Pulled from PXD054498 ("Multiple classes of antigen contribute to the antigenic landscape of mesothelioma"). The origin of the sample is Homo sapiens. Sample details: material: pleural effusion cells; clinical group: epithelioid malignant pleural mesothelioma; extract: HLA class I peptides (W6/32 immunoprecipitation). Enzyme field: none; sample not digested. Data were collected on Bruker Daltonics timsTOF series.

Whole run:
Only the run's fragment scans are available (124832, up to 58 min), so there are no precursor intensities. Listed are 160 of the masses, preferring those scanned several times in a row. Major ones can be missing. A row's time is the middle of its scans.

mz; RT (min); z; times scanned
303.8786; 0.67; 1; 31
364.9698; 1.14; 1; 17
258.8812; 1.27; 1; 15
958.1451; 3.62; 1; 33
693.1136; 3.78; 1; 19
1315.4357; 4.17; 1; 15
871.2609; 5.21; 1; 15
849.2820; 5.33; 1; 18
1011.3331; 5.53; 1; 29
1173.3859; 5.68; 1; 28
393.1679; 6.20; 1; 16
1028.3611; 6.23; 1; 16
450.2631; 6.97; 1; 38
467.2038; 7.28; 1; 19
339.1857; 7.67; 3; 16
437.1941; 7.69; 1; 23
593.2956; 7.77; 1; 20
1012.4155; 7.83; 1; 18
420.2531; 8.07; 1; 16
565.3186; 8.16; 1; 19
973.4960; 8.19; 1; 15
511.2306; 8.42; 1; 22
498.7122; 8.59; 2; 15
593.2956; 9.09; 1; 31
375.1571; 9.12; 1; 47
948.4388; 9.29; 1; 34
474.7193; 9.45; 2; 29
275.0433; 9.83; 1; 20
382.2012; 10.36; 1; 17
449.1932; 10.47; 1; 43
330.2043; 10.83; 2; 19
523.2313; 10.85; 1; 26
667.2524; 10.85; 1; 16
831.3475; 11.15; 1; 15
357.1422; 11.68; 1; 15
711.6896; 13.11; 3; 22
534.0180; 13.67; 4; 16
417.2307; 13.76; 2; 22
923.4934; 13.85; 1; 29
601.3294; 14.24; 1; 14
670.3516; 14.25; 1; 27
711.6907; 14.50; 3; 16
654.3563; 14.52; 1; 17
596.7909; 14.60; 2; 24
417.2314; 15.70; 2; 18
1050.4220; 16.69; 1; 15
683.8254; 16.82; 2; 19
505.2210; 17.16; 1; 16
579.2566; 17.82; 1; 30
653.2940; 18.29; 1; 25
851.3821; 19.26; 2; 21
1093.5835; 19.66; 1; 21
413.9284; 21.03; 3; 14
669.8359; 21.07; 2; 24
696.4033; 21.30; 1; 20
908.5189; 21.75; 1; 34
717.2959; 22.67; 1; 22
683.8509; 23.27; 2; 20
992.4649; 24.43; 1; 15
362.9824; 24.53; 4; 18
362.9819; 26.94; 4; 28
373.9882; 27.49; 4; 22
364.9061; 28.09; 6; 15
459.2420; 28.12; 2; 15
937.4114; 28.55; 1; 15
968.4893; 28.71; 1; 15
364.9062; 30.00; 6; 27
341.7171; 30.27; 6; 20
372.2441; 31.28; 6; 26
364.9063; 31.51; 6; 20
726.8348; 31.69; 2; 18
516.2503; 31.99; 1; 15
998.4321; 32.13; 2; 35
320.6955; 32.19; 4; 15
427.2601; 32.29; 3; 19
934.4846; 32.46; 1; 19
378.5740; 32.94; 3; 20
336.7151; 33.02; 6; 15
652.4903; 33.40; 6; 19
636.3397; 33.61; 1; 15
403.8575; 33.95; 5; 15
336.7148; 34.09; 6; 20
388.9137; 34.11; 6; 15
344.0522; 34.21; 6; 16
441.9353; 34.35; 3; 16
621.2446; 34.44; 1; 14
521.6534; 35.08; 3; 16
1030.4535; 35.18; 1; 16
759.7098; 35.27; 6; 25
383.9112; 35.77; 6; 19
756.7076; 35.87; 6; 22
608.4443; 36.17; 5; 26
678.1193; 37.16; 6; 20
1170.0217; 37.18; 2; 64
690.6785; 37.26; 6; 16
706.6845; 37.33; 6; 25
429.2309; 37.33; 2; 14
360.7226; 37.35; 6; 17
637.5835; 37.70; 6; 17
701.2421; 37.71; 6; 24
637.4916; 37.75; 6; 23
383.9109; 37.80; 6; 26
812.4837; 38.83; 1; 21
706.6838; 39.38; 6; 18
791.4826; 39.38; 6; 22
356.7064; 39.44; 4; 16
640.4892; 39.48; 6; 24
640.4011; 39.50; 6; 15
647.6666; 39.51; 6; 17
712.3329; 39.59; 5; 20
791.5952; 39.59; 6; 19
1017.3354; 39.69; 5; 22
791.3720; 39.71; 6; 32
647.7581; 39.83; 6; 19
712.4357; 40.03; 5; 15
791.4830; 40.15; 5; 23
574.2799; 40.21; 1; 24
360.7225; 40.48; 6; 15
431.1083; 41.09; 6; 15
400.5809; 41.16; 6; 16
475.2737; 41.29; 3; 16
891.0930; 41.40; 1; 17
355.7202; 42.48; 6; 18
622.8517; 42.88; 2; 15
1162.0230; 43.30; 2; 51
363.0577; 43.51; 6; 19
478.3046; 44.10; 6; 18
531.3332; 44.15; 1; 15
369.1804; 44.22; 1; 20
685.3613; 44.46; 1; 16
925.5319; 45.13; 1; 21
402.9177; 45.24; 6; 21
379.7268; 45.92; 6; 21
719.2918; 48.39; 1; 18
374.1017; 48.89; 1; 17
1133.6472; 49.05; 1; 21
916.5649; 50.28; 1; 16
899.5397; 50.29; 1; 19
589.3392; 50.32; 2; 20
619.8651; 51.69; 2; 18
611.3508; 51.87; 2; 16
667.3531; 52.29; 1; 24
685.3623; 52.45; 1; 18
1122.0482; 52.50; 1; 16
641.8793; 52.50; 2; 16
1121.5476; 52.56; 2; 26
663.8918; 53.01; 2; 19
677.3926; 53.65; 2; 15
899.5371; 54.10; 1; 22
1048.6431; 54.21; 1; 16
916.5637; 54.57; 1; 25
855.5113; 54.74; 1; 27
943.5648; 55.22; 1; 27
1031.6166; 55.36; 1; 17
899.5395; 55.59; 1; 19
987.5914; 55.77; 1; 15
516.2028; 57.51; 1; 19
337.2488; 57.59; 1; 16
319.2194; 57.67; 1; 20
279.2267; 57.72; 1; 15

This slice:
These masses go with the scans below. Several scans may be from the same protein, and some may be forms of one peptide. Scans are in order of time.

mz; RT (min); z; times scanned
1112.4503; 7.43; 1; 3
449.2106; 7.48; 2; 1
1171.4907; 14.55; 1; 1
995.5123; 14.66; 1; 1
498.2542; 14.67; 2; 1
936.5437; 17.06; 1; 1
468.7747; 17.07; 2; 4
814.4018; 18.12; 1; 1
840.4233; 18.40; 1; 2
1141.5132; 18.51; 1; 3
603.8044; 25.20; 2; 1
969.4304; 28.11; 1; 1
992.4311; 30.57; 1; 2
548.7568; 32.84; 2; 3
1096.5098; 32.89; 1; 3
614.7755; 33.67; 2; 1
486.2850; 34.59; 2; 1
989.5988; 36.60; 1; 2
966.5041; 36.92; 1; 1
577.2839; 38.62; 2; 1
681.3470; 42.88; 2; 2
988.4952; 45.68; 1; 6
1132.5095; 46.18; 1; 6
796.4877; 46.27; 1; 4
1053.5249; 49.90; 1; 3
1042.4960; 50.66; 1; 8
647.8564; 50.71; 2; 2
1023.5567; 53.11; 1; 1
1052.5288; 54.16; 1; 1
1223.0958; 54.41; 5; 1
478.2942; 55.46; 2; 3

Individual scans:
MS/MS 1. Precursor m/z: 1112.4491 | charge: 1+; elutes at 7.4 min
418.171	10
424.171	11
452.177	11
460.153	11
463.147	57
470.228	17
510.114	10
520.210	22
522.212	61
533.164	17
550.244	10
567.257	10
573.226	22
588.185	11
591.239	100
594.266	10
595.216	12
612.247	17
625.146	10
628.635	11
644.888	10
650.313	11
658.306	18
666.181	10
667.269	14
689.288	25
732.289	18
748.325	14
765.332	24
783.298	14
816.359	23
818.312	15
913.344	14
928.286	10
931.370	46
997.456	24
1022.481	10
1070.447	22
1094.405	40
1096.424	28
Peak assignments: b5 = 591.239 | y4 = 522.212 | b4 = 463.147 | b8 = 931.370 | precursor-H2O = 1094.405 | y6 = 765.332 | b7 = 816.359 | b5-H2O = 573.226 | b8-H2O = 913.344 | y6-NH3 = 748.325 | y5 = 650.313
Best hit: MSEDKPQDY (high)
From: Catenin beta-1 (CTNNB1, P35222)

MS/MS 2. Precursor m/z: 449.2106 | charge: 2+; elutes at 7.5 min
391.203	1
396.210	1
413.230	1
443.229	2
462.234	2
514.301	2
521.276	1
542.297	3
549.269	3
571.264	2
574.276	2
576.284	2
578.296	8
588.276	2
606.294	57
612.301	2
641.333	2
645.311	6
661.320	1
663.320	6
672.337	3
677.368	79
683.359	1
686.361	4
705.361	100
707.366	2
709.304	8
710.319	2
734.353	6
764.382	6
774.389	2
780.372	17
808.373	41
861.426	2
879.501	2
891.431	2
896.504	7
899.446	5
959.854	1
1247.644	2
Peak assignments: b7 = 705.361 | a7 = 677.368 | b6 = 606.294 | b8 = 808.373 | a8 = 780.372 | a6 = 578.296 | y8 = 734.353 | y7-H2O = 645.311 | y7 = 663.320 | b5 = 549.269 | b6-H2O = 588.276 | b4 = 462.234 | a5 = 521.276 | b3 = 391.203
Best hit: YARASGVCA (high)
From: Lysosomal alpha-mannosidase (MAN2B1, O00754)

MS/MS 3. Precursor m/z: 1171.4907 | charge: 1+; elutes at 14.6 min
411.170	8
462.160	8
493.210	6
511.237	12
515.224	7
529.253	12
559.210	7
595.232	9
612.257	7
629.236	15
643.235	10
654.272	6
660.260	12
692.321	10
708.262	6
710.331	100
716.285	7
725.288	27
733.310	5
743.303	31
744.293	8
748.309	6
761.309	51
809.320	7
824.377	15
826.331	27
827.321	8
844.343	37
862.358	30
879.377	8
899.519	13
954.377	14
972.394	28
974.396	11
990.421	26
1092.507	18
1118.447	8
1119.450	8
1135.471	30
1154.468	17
Peak assignments: y6 = 710.331 | b7 = 761.309 | b8-H2O = 844.343 | b7-H2O = 743.303 | b8 = 862.358 | b9-H2O = 972.394 | b9 = 990.421 | precursor-NH3 = 1154.468 | y7 = 824.377 | b6 = 660.260 | internal-PTTTQ = 529.253 | b6-NH3 = 643.235 | y6-H2O = 692.321 | b4 = 462.160 | b7-NH3 = 744.293 | b5 = 559.210 | a7 = 733.310
Best hit: TMDNPTTTQY (high)
From: Dynein light chain roadblock-type 1 (DYNLRB1, Q9NP97)

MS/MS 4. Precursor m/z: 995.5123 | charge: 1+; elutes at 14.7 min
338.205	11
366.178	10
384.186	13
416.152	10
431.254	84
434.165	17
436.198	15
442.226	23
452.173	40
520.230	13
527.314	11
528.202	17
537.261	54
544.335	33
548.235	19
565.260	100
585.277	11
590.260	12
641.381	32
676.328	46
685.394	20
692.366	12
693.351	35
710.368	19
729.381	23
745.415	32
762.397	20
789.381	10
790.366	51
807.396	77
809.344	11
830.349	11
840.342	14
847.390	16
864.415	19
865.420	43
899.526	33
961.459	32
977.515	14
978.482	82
Peak assignments: b5 = 565.260 | y4 = 431.254 | precursor-NH3 = 978.482 | b7 = 807.396 | a5 = 537.261 | b7-NH3 = 790.366 | b6-NH3 = 676.328 | b4 = 452.173 | b6 = 693.351 | y5 = 544.335 | y7 = 745.415 | b8 = 864.415 | b5-NH3 = 548.235 | b4-H2O = 434.165 | b8-NH3 = 847.390 | precursor-H2O = 977.515 | y5-NH3 = 527.314 | b7-H2O = 789.381
Best hit: SYSNIKNGL (high)
From: Protein transport protein Sec24D (SEC24D, O94855)

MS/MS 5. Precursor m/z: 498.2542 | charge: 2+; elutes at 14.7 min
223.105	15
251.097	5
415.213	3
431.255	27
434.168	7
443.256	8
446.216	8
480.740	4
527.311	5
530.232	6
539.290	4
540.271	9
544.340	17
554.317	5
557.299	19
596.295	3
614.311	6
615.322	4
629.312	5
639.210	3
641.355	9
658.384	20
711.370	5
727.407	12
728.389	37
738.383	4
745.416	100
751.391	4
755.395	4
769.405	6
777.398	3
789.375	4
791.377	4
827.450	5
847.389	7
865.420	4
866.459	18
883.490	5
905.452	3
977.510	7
The same neutral mass as scan 4, at another charge and at about the same time. Recurring here: that scan's y4, y5 and y7.
Peak assignments: y7 = 745.416 | y7-NH3 = 728.389 | y4 = 431.255 | y6 = 658.384 | y5 = 544.340 | a2 = 223.105 | y7-H2O = 727.407 | y6-NH3 = 641.355 | internal-SNIK = 443.256 | y8-NH3^2+ = 446.216 | b8-NH3 = 847.389 | b4-H2O = 434.168 | y5-NH3 = 527.311 | b2 = 251.097 | b7-H2O = 789.375
Best hit: SYSNIKNGL (high)
From: Protein transport protein Sec24D (SEC24D, O94855)

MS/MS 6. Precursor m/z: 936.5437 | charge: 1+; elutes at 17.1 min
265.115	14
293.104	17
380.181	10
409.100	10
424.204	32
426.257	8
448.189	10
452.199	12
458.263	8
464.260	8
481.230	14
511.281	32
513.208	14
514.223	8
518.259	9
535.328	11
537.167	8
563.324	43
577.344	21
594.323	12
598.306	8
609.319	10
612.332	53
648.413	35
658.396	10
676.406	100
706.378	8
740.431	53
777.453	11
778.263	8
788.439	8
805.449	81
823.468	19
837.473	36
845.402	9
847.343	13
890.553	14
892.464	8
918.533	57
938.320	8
Peak assignments: b6 = 676.406 | b7 = 805.449 | precursor-H2O = 918.533 | y5 = 612.332 | b5 = 563.324 | y7 = 837.473 | a6 = 648.413 | y4 = 511.281 | internal-PKTHL = 577.344 | internal-THLE = 481.230 | y5-H2O = 594.323 | a5 = 535.328 | a7 = 777.453 | b6-H2O = 658.396 | internal-PKTH = 464.260 | internal-PKTHLE = 706.378
Best hit: VPKTHLEL (high)
From: Allograft inflammatory factor 1 (AIF1, P55008)

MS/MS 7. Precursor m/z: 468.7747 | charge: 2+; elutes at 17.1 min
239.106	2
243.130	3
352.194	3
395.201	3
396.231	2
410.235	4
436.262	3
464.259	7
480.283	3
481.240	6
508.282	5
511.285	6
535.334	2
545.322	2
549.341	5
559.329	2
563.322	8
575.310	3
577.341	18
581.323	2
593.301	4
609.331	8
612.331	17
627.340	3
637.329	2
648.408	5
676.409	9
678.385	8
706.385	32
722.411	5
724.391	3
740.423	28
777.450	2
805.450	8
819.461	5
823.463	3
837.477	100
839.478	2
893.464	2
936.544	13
The same neutral mass as scan 6, in a different charge state and at about the same time. Shared peaks include scan 6's b5, b6, b7, y4, y5 and y7.
Peak assignments: y7 = 837.477 | internal-PKTHLE = 706.385 | y6 = 740.423 | internal-PKTHL = 577.341 | y5 = 612.331 | precursor = 936.544 | b6 = 676.409 | b5 = 563.322 | b7 = 805.450 | internal-PKTH = 464.259 | y4 = 511.285 | internal-THLE = 481.240 | y7-H2O = 819.461 | a6 = 648.408 | y6-H2O = 722.411 | y7-H2O^2+ = 410.235 | y2-H2O = 243.130 | internal-THL = 352.194 | internal-KTHL = 480.283 | a7 = 777.450 | a5 = 535.334
Best hit: VPKTHLEL (high)
From: Allograft inflammatory factor 1 (AIF1, P55008)

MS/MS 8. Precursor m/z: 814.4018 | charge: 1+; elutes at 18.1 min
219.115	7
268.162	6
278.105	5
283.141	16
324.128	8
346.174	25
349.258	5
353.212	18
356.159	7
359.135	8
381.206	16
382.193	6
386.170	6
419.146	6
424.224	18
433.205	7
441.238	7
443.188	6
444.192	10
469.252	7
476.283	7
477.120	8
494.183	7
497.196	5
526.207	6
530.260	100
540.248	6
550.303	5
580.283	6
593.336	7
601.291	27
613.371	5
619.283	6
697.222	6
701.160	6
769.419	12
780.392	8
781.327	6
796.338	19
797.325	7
Peak assignments: y5 = 530.260 | y6 = 601.291 | y3 = 346.174 | internal-PSPV = 381.206 | y4 = 433.205
Best hit: AAAAPSPVM (medium); else GVGAPSPMV (very low)
The evidence is split between these peptides.
From: Single-stranded DNA-binding protein 4 (SSBP4, Q9BWG4), if the peptide is right

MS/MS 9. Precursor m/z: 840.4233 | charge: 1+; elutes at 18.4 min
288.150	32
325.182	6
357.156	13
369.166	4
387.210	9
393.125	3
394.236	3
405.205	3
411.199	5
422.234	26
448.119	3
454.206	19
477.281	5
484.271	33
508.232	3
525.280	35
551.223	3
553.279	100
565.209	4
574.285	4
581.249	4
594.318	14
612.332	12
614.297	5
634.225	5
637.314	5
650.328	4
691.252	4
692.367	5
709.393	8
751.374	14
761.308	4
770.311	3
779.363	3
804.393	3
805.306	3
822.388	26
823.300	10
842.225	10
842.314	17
Peak assignments: b5 = 553.279 | a5 = 525.280 | y5 = 484.271 | y3 = 288.150 | internal-PQPV = 422.234 | b4 = 454.206 | b7 = 751.374 | y6-H2O = 594.318 | b3 = 357.156 | y6 = 612.332 | y4 = 387.210 | y7 = 709.393 | internal-QPV = 325.182 | y7-NH3 = 692.367 | b6 = 650.328
Best hit: MPQPVPTA (high)
From: Small ribosomal subunit protein uS3 (RPS3, P23396)

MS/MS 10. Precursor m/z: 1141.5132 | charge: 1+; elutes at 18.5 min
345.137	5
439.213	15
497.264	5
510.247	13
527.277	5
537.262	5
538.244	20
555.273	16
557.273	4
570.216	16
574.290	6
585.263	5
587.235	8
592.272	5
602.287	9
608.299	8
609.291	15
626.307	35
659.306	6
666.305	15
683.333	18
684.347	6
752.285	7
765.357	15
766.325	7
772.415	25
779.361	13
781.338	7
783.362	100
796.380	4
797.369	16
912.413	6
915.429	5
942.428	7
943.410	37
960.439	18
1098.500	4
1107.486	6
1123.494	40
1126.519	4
Peak assignments: y7 = 783.362 | precursor-H2O = 1123.494 | b9-NH3 = 943.410 | b6 = 626.307 | b5-NH3 = 538.244 | b7 = 683.333 | b9 = 960.439 | b5 = 555.273 | b8 = 797.369 | y5-NH3 = 570.216 | b7-NH3 = 666.305 | b6-NH3 = 609.291 | b8-H2O = 779.361 | internal-PVAGNY = 602.287 | b6-H2O = 608.299 | y5 = 587.235 | y7-NH3 = 766.325 | b9-H2O = 942.428 | y8 = 912.413 | b7 isotope = 684.347 | y2 = 345.137 | b5-H2O = 537.262 | a5 = 527.277
Best hit: QTEPVAGNYY (high)
From: Lysosomal alpha-mannosidase (MAN2B1, O00754)

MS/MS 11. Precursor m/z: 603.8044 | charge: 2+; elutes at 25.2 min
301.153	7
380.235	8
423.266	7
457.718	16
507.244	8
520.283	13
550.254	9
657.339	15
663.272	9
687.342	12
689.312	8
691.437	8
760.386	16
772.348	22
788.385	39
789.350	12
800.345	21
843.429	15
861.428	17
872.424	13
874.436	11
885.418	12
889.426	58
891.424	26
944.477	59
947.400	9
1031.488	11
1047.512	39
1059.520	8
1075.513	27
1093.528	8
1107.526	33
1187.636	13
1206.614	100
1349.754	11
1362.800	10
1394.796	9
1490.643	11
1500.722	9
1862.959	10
Peak assignments: precursor = 1206.614 | y7 = 944.477 | b7 = 889.426 | b6 = 788.385 | a8 = 1047.512 | y8 = 1107.526 | b8 = 1075.513 | a7 = 861.428 | a6 = 760.386 | b5 = 657.339 | y6 = 843.429 | b7-NH3 = 872.424 | b4 = 520.283 | y5 = 687.342 | y4 = 550.254
Best hit: VYTRHMTWI (high)
From: DNA-directed RNA polymerases I and III subunit RPAC1 (POLR1C, O15160)

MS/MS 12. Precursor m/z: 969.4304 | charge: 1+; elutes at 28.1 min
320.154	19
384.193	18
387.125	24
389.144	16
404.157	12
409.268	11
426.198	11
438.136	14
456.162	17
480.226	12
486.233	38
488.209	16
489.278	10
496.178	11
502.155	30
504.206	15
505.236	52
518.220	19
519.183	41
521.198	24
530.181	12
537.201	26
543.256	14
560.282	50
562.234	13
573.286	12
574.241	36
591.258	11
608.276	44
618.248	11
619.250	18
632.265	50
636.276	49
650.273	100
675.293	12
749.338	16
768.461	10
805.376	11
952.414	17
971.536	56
Peak assignments: y6 = 650.273 | b5 = 505.236 | y6-H2O = 632.265 | b6 = 636.276 | a6 = 608.276 | b3 = 320.154 | b6-NH3 = 619.250 | precursor-NH3 = 952.414 | b5-NH3 = 488.209 | y7 = 749.338 | y5-H2O = 504.206 | internal-QGMS = 404.157 | b6-H2O = 618.248
Best hit: GYVQGMSDL (high)
From: TBC1 domain family member 15 (TBC1D15, Q8TC07) (or a close relative)

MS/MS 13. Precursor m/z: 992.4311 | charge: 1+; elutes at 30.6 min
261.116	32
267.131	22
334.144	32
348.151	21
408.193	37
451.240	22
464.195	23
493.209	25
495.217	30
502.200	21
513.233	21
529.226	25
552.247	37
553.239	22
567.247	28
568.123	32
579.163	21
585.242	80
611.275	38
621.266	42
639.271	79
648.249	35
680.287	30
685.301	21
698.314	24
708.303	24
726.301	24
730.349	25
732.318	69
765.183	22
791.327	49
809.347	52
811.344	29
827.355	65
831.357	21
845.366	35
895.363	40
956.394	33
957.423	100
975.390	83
Peak assignments: precursor-NH3 = 975.390 | y6 = 585.242 | b6 = 639.271 | y7 = 732.318 | b8 = 827.355 | b8-H2O = 809.347 | b6-H2O = 621.266 | y8 = 895.363 | a6 = 611.275 | b5 = 552.247 | b3 = 408.193 | b2 = 261.116 | b4 = 495.217 | y6-H2O = 567.247 | b7 = 726.301 | a7 = 698.314 | b7-H2O = 708.303 | y2 = 267.131
Best hit: PYFSGSSTF (high)
From: Kinesin-like protein KIF21A (KIF21A, Q7Z4S6)

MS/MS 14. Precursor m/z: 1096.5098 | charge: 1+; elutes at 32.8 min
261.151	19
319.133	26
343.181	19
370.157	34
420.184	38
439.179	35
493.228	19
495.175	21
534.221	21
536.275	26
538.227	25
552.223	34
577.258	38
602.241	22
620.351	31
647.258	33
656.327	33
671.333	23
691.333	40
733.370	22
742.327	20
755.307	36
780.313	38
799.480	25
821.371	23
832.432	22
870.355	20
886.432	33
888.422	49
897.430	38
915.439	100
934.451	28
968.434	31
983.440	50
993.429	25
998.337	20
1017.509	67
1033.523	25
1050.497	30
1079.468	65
Peak assignments: b8 = 915.439 | precursor-NH3 = 1079.468 | y8 = 983.440 | y3 = 420.184 | b8-H2O = 897.430 | y6 = 755.307 | internal-MTH = 370.157 | y2 = 319.133 | y7 = 870.355
Best hit: IIDGFMTHY (high)
From: Transmembrane 6 superfamily member 1 (TM6SF1, Q9BZW5)

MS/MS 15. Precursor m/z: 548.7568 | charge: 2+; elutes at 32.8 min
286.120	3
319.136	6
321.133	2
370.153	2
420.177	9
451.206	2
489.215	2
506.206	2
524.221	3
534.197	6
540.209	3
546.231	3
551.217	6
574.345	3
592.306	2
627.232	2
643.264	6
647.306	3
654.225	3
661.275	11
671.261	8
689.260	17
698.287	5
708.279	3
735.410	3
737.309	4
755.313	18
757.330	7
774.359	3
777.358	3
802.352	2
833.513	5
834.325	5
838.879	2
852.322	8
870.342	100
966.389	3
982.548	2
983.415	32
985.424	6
The same neutral mass as scan 14, in a different charge state and at about the same time. Recurring here: that scan's y2, y3, y6 and y7.
Peak assignments: y7 = 870.342 | y8 = 983.415 | y6 = 755.313 | y3 = 420.177 | y7-H2O = 852.322 | y4 = 551.217 | y2 = 319.136 | y5 = 698.287 | y6-H2O = 737.309 | internal-MTH = 370.153
Best hit: IIDGFMTHY (high)
From: Transmembrane 6 superfamily member 1 (TM6SF1, Q9BZW5)

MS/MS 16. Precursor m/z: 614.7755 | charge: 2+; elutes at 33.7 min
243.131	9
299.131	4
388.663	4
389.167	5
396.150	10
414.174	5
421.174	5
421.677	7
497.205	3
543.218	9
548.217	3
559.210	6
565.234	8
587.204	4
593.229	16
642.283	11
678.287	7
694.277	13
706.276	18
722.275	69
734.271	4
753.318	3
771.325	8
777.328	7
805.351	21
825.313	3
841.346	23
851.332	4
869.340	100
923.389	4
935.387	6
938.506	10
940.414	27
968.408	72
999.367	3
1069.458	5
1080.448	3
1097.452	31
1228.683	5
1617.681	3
Peak assignments: b6 = 869.340 | b7 = 968.408 | b5 = 722.275 | b8 = 1097.452 | a7 = 940.414 | a6 = 841.346 | b4 = 593.229 | a5 = 694.277 | internal-EHE = 396.150 | y2-H2O = 243.131 | internal-EHEF = 543.218 | a4 = 565.234 | internal-YEHE = 559.210 | a8 = 1069.458 | internal-HEF = 414.174 | b6-H2O = 851.332
Best hit: YYEHEFVEL (high)
From: Probable phospholipid-transporting ATPase IIB (ATP9B, O43861)

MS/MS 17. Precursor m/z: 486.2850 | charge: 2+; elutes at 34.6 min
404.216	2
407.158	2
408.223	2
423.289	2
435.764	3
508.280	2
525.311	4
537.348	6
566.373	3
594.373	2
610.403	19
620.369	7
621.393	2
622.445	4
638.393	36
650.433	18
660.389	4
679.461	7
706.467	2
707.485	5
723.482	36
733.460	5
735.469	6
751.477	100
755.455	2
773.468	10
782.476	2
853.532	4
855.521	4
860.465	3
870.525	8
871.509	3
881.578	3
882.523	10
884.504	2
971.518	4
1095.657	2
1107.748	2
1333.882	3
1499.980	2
Peak assignments: b7 = 751.477 | b6 = 638.393 | a7 = 723.482 | a6 = 610.403 | internal-PIRGLL = 650.433 | y7 = 773.468 | b8 = 882.523 | y8 = 870.525 | internal-PIRGL = 537.348 | b7-H2O = 733.460 | b5 = 525.311 | y6 = 660.389 | y8^2+ = 435.764 | b5-NH3 = 508.280
Best hit: TPIRGLLMA (high)
From: Semaphorin-4D (SEMA4D, Q92854)

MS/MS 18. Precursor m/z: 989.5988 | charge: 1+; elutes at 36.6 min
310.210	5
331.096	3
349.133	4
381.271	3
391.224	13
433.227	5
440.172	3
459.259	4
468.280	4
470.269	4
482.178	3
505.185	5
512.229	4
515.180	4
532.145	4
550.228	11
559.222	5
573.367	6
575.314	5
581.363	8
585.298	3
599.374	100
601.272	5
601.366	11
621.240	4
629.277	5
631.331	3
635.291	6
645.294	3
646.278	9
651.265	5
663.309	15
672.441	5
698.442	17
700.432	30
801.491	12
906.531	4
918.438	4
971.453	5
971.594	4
Peak assignments: y6 = 599.374 | b6 = 700.432 | y7 = 698.442 | b3 = 391.224 | b7 = 801.491 | b5 = 601.366 | y6-H2O = 581.363 | a5 = 573.367 | internal-VPL = 310.210 | a6 = 672.441 | internal-PLVTG = 468.280 | precursor-H2O = 971.594 | b4-H2O = 470.269
Best hit: KYVPLVTGL (high)
From: F-box only protein 38 (FBXO38, Q6PIJ6)

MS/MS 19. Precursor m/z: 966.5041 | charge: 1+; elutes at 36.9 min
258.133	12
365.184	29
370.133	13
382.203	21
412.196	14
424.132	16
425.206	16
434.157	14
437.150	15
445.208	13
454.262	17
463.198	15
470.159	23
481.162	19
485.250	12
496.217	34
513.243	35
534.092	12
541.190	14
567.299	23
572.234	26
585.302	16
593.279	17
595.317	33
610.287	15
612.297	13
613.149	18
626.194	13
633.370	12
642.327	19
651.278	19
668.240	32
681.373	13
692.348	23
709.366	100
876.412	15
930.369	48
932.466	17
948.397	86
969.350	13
Peak assignments: b7 = 709.366 | b5 = 513.243 | b5-NH3 = 496.217 | internal-PLGMPV = 595.317 | b7-NH3 = 692.348 | b4 = 382.203 | y7 = 642.327 | y5 = 454.262 | b6-NH3 = 593.279 | y6 = 585.302 | b6 = 610.287 | a7 = 681.373 | a5 = 485.250
Best hit: NPLGMPVPAA (high)
From: Casein kinase II subunit alpha (CSNK2A1, P68400) (or a close relative)

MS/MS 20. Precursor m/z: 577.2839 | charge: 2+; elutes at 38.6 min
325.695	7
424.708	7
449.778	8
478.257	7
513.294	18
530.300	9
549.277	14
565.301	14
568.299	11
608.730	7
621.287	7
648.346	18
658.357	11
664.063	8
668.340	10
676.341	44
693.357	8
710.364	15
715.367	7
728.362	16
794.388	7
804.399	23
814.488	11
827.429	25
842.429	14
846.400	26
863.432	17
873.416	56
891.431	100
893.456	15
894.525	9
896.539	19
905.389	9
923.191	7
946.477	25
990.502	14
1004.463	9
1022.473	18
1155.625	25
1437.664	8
Peak assignments: b7 = 891.431 | b7-H2O = 873.416 | b5 = 676.341 | b6 = 804.399 | a5 = 648.346 | b8 = 1022.473 | a7 = 863.432 | y8 = 990.502 | b8-H2O = 1004.463
Best hit: YYLHVQSML (high)
From: Guanine nucleotide exchange protein SMCR8 (SMCR8, Q8TEV9)

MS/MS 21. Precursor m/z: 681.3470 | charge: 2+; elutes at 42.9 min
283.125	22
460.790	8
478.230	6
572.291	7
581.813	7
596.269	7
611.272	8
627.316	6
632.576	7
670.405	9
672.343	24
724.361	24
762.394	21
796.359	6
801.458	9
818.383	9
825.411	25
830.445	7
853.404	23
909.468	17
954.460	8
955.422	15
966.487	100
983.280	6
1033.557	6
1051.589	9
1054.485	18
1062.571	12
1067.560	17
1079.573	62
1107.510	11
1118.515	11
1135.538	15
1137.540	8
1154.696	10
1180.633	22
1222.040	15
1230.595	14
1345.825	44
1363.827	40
Peak assignments: b8 = 966.487 | b9 = 1079.573 | precursor-H2O^2+ = 672.343 | b10 = 1180.633 | y2 = 283.125 | b6 = 762.394 | b7 = 909.468 | y9 = 1135.538 | y10-H2O = 1230.595 | b9-NH3 = 1062.571 | y9-NH3 = 1118.515 | a9 = 1051.589 | b10-H2O^2+ = 581.813
Best hit: LLEKDYFGLTY (high)
From: Band 4.1-like protein 3 (EPB41L3, Q9Y2J2)

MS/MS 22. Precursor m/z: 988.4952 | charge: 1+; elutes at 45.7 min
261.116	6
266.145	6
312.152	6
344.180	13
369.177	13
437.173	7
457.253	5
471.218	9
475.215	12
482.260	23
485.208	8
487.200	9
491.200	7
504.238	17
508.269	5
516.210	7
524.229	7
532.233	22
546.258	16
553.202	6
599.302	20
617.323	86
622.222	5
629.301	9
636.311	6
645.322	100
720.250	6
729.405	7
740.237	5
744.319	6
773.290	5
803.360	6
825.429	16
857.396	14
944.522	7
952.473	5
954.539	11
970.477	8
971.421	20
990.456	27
Peak assignments: b6 = 645.322 | a6 = 617.323 | internal-PVDGL = 482.260 | b5 = 532.233 | a5 = 504.238 | y8 = 825.429 | b8 = 857.396 | internal-PVDG = 369.177 | y3 = 344.180 | b4 = 475.215 | y6 = 629.301 | precursor-H2O = 970.477 | internal-PVD = 312.152 | b2 = 261.116 | y4 = 457.253
Best hit: YPVDGLPDL (high)
From: Catenin beta-1 (CTNNB1, P35222)

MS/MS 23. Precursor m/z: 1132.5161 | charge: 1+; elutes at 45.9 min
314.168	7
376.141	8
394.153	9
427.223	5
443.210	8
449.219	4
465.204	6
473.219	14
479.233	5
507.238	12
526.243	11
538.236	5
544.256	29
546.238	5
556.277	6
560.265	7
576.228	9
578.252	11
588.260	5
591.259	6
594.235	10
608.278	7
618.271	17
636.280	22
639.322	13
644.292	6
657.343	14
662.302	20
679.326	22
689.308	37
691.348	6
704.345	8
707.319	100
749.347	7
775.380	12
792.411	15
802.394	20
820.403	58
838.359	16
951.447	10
Peak assignments: b6 = 707.319 | b7 = 820.403 | b6-H2O = 689.308 | a6 = 679.326 | b5 = 636.280 | b7-H2O = 802.394 | b5-H2O = 618.271 | a7 = 792.411 | internal-TELE = 473.219 | b4 = 507.238 | b8 = 951.447 | b3 = 394.153 | internal-ELEA = 443.210 | y5-H2O = 608.278 | internal-LEA = 314.168 | y4-H2O = 479.233
Best hit: YTELEAIMY (high)
From: Peroxisomal multifunctional enzyme type 2 (HSD17B4, P51659)

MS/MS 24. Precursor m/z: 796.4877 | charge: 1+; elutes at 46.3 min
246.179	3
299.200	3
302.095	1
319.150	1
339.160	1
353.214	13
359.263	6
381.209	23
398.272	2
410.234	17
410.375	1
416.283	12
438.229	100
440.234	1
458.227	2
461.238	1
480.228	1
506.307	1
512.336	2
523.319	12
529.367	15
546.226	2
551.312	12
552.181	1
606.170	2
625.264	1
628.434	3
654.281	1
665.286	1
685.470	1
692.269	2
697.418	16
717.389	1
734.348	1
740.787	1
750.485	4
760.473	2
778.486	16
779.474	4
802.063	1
Peak assignments: b5 = 438.229 | b4 = 381.209 | a5 = 410.234 | precursor-H2O = 778.486 | y5 = 529.367 | a4 = 353.214 | b6 = 551.312 | y4 = 416.283 | a6 = 523.319 | y3 = 359.263 | y2 = 246.179 | internal-GIK = 299.200 | y6 = 628.434 | y4-H2O = 398.272 | y5-NH3 = 512.336
Best hit: [-17.0265]-QGVLGIKV (high)
From: Small ribosomal subunit protein uS3 (RPS3, P23396)

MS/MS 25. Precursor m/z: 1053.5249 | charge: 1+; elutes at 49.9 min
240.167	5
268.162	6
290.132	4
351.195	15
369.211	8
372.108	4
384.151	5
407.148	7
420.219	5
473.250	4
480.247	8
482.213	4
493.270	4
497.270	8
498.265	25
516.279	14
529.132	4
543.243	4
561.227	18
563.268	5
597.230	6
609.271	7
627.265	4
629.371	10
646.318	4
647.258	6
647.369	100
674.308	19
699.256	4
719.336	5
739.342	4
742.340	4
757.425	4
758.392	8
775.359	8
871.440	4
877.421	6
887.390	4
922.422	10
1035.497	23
Peak assignments: y6 = 647.369 | precursor-H2O = 1035.497 | b6 = 674.308 | b5 = 561.227 | internal-PGITF = 516.279 | y6-H2O = 629.371 | b8 = 922.422 | internal-PGIT = 369.211 | y7-NH3 = 758.392 | b7 = 775.359 | b3 = 407.148 | internal-PGI = 268.162 | y7-H2O = 757.425 | a6 = 646.318
Best hit: DYQPGITFI (high)
From: Protein argonaute-2 (AGO2, Q9UKV8)

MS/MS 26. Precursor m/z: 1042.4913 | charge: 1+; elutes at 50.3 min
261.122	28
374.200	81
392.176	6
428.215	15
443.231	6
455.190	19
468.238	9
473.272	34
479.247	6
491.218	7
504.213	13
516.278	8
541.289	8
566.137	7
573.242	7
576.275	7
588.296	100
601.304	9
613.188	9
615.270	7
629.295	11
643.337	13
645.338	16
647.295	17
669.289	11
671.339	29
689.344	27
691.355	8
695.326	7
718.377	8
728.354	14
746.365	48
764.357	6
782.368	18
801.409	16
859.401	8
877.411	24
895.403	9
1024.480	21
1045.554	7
Peak assignments: b5 = 588.296 | b3 = 374.200 | b7 = 746.365 | b4 = 473.272 | b6-H2O = 671.339 | b2 = 261.122 | b6 = 689.344 | b8 = 877.411 | precursor-H2O = 1024.480 | y4 = 455.190 | y7 = 782.368 | b7-H2O = 728.354 | y6 = 669.289 | a7 = 718.377 | b8-H2O = 859.401 | y7-H2O = 764.357
Best hit: PYLVDTGMF (high)
From: Retinol dehydrogenase 10 (RDH10, Q8IZV5)

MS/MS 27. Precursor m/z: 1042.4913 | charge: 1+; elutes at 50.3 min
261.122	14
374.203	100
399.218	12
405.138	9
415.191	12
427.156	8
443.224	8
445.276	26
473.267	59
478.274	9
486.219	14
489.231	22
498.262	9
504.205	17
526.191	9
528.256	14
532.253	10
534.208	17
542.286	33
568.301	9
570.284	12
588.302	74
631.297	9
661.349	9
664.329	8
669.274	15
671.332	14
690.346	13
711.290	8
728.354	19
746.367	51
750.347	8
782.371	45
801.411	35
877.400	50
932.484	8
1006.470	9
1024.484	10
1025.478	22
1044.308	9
The same precursor as scan 26 and at about the same time. Shared peaks include scan 26's b2, b3, b4, b5, b7, b8, y6 and y7.
Peak assignments: b3 = 374.203 | b5 = 588.302 | b4 = 473.267 | b7 = 746.367 | b8 = 877.400 | y7 = 782.371 | a4 = 445.276 | precursor-NH3 = 1025.478 | b7-H2O = 728.354 | y6 = 669.274 | b2 = 261.122 | b6-H2O = 671.332 | b5-H2O = 570.284 | precursor-H2O = 1024.484 | internal-DTGM = 405.138
Best hit: PYLVDTGMF (high)
From: Retinol dehydrogenase 10 (RDH10, Q8IZV5)

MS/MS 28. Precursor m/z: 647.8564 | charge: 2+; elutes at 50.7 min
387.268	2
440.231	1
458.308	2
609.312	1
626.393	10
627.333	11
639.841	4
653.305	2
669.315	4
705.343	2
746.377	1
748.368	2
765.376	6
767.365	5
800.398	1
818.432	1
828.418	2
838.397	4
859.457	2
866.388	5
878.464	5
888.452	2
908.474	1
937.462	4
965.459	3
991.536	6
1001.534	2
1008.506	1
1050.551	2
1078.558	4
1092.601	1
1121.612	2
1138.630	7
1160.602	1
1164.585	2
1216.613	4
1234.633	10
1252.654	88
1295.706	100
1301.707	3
Peak assignments: -
Best hit: no reliable match

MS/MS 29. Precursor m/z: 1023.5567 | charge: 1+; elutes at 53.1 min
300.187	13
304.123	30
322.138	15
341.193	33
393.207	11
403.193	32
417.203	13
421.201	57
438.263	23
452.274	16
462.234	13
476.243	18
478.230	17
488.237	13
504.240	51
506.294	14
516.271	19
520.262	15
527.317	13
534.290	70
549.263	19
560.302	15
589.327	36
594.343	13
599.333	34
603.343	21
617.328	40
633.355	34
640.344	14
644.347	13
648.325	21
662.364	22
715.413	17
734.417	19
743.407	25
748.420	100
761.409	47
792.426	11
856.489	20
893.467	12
Peak assignments: b5 = 534.290 | b4 = 421.201 | b8 = 761.409 | b6 = 633.355 | b8-H2O = 743.407 | y6 = 603.343 | b9-H2O = 856.489 | b5-H2O = 516.271 | b3 = 322.138 | a5 = 506.294 | internal-SVI = 300.187 | a4 = 393.207
Best hit: AYSVIVGALM (fairly high)

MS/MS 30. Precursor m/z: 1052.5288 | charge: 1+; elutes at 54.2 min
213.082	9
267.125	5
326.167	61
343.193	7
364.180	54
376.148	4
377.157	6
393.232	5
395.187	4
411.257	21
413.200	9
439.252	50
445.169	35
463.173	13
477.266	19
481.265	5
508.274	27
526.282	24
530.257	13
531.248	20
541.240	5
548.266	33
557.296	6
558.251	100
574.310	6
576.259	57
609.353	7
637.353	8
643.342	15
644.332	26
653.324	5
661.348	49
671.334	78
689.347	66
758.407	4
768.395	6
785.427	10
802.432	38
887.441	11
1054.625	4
Peak assignments: b5-H2O = 558.251 | b6-H2O = 671.334 | b6 = 689.347 | internal-PDL = 326.167 | b5 = 576.259 | y3 = 364.180 | internal-PDLL = 439.252 | a6 = 661.348 | y7 = 802.432 | b4-H2O = 445.169 | a5 = 548.266 | y4 = 477.266 | b4 = 463.173 | b8 = 887.441 | internal-PD = 213.082 | internal-PDLLPT = 637.353 | b7-H2O = 768.395 | y2 = 267.125 | internal-YPD = 376.148
Best hit: SYPDLLPTF (high)
From: Eukaryotic translation initiation factor 2D (EIF2D, P41214)

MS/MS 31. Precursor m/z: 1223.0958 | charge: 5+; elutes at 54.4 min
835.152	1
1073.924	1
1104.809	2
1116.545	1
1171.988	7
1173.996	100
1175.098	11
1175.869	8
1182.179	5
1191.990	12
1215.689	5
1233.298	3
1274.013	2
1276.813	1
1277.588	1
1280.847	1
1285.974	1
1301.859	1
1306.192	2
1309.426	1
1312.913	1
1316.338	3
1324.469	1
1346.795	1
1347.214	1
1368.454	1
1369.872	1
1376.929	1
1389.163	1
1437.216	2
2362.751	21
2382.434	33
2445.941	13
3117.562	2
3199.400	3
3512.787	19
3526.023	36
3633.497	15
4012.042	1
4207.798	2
Peak assignments: -
Best hit: no peptide assigned

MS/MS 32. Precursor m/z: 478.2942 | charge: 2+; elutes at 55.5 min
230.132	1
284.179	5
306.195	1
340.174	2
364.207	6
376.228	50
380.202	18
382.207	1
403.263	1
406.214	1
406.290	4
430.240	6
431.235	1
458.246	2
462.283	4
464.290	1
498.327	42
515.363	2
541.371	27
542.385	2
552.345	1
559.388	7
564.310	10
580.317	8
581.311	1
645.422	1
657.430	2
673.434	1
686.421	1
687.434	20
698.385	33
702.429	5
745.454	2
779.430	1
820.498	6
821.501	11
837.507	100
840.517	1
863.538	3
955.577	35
Peak assignments: -
Best hit: no confident match

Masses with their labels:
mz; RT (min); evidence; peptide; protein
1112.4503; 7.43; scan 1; MSEDKPQDY; CTNNB1
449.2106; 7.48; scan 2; YARASGVCA; MAN2B1
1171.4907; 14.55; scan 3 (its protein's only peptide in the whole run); TMDNPTTTQY; DYNLRB1 (rests on one peptide)
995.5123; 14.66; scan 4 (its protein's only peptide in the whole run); SYSNIKNGL; SEC24D (rests on one peptide)
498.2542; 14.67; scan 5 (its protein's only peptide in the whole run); SYSNIKNGL; SEC24D (rests on one peptide)
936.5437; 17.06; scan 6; VPKTHLEL; AIF1
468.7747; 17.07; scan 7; VPKTHLEL; AIF1
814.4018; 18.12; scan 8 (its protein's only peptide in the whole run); AAAAPSPVM (uncertain); SSBP4, if the peptide is right (rests on one peptide)
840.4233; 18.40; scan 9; MPQPVPTA; RPS3
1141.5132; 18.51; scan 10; QTEPVAGNYY; MAN2B1
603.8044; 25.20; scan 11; VYTRHMTWI; POLR1C
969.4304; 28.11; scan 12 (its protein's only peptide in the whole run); GYVQGMSDL; TBC1D15 (or a close relative) (rests on one peptide)
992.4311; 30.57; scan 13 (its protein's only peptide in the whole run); PYFSGSSTF; KIF21A (rests on one peptide)
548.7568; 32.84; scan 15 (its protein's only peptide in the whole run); IIDGFMTHY; TM6SF1 (rests on one peptide)
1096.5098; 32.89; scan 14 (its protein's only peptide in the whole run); IIDGFMTHY; TM6SF1 (rests on one peptide)
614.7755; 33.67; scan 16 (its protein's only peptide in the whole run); YYEHEFVEL; ATP9B (rests on one peptide)
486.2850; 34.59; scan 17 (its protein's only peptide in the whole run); TPIRGLLMA; SEMA4D (rests on one peptide)
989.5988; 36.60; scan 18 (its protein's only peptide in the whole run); KYVPLVTGL; FBXO38 (rests on one peptide)
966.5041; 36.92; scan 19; NPLGMPVPAA; CSNK2A1 (or a close relative)
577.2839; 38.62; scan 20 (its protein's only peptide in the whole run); YYLHVQSML; SMCR8 (rests on one peptide)
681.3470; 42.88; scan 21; LLEKDYFGLTY; EPB41L3
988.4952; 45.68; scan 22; YPVDGLPDL; CTNNB1
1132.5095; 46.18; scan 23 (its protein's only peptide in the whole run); YTELEAIMY; HSD17B4 (rests on one peptide)
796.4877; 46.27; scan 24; [-17.0265]-QGVLGIKV; RPS3
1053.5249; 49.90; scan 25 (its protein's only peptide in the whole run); DYQPGITFI; AGO2 (rests on one peptide)
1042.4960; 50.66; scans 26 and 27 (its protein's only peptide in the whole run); PYLVDTGMF; RDH10 (rests on one peptide)
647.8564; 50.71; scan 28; unlabelled; -
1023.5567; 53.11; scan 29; AYSVIVGALM; -
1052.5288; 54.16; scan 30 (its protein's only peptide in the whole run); SYPDLLPTF; EIF2D (rests on one peptide)
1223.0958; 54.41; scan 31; unlabelled; -
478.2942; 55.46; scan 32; unlabelled; -

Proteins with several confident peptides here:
- Scans 1 and 22: 2 peptides of Catenin beta-1 (CTNNB1, P35222). These scans cover residues 662-670 and 748-756 of its 781 residues.
- Scans 2 and 10: 2 peptides of Lysosomal alpha-mannosidase (MAN2B1, O00754). These scans cover residues 4-12 and 767-776 of its 1011 residues.
- Scans 9 and 24: 2 peptides of Small ribosomal subunit protein uS3 (RPS3, P23396). These scans cover residues 179-186 and 236-243 of its 243 residues.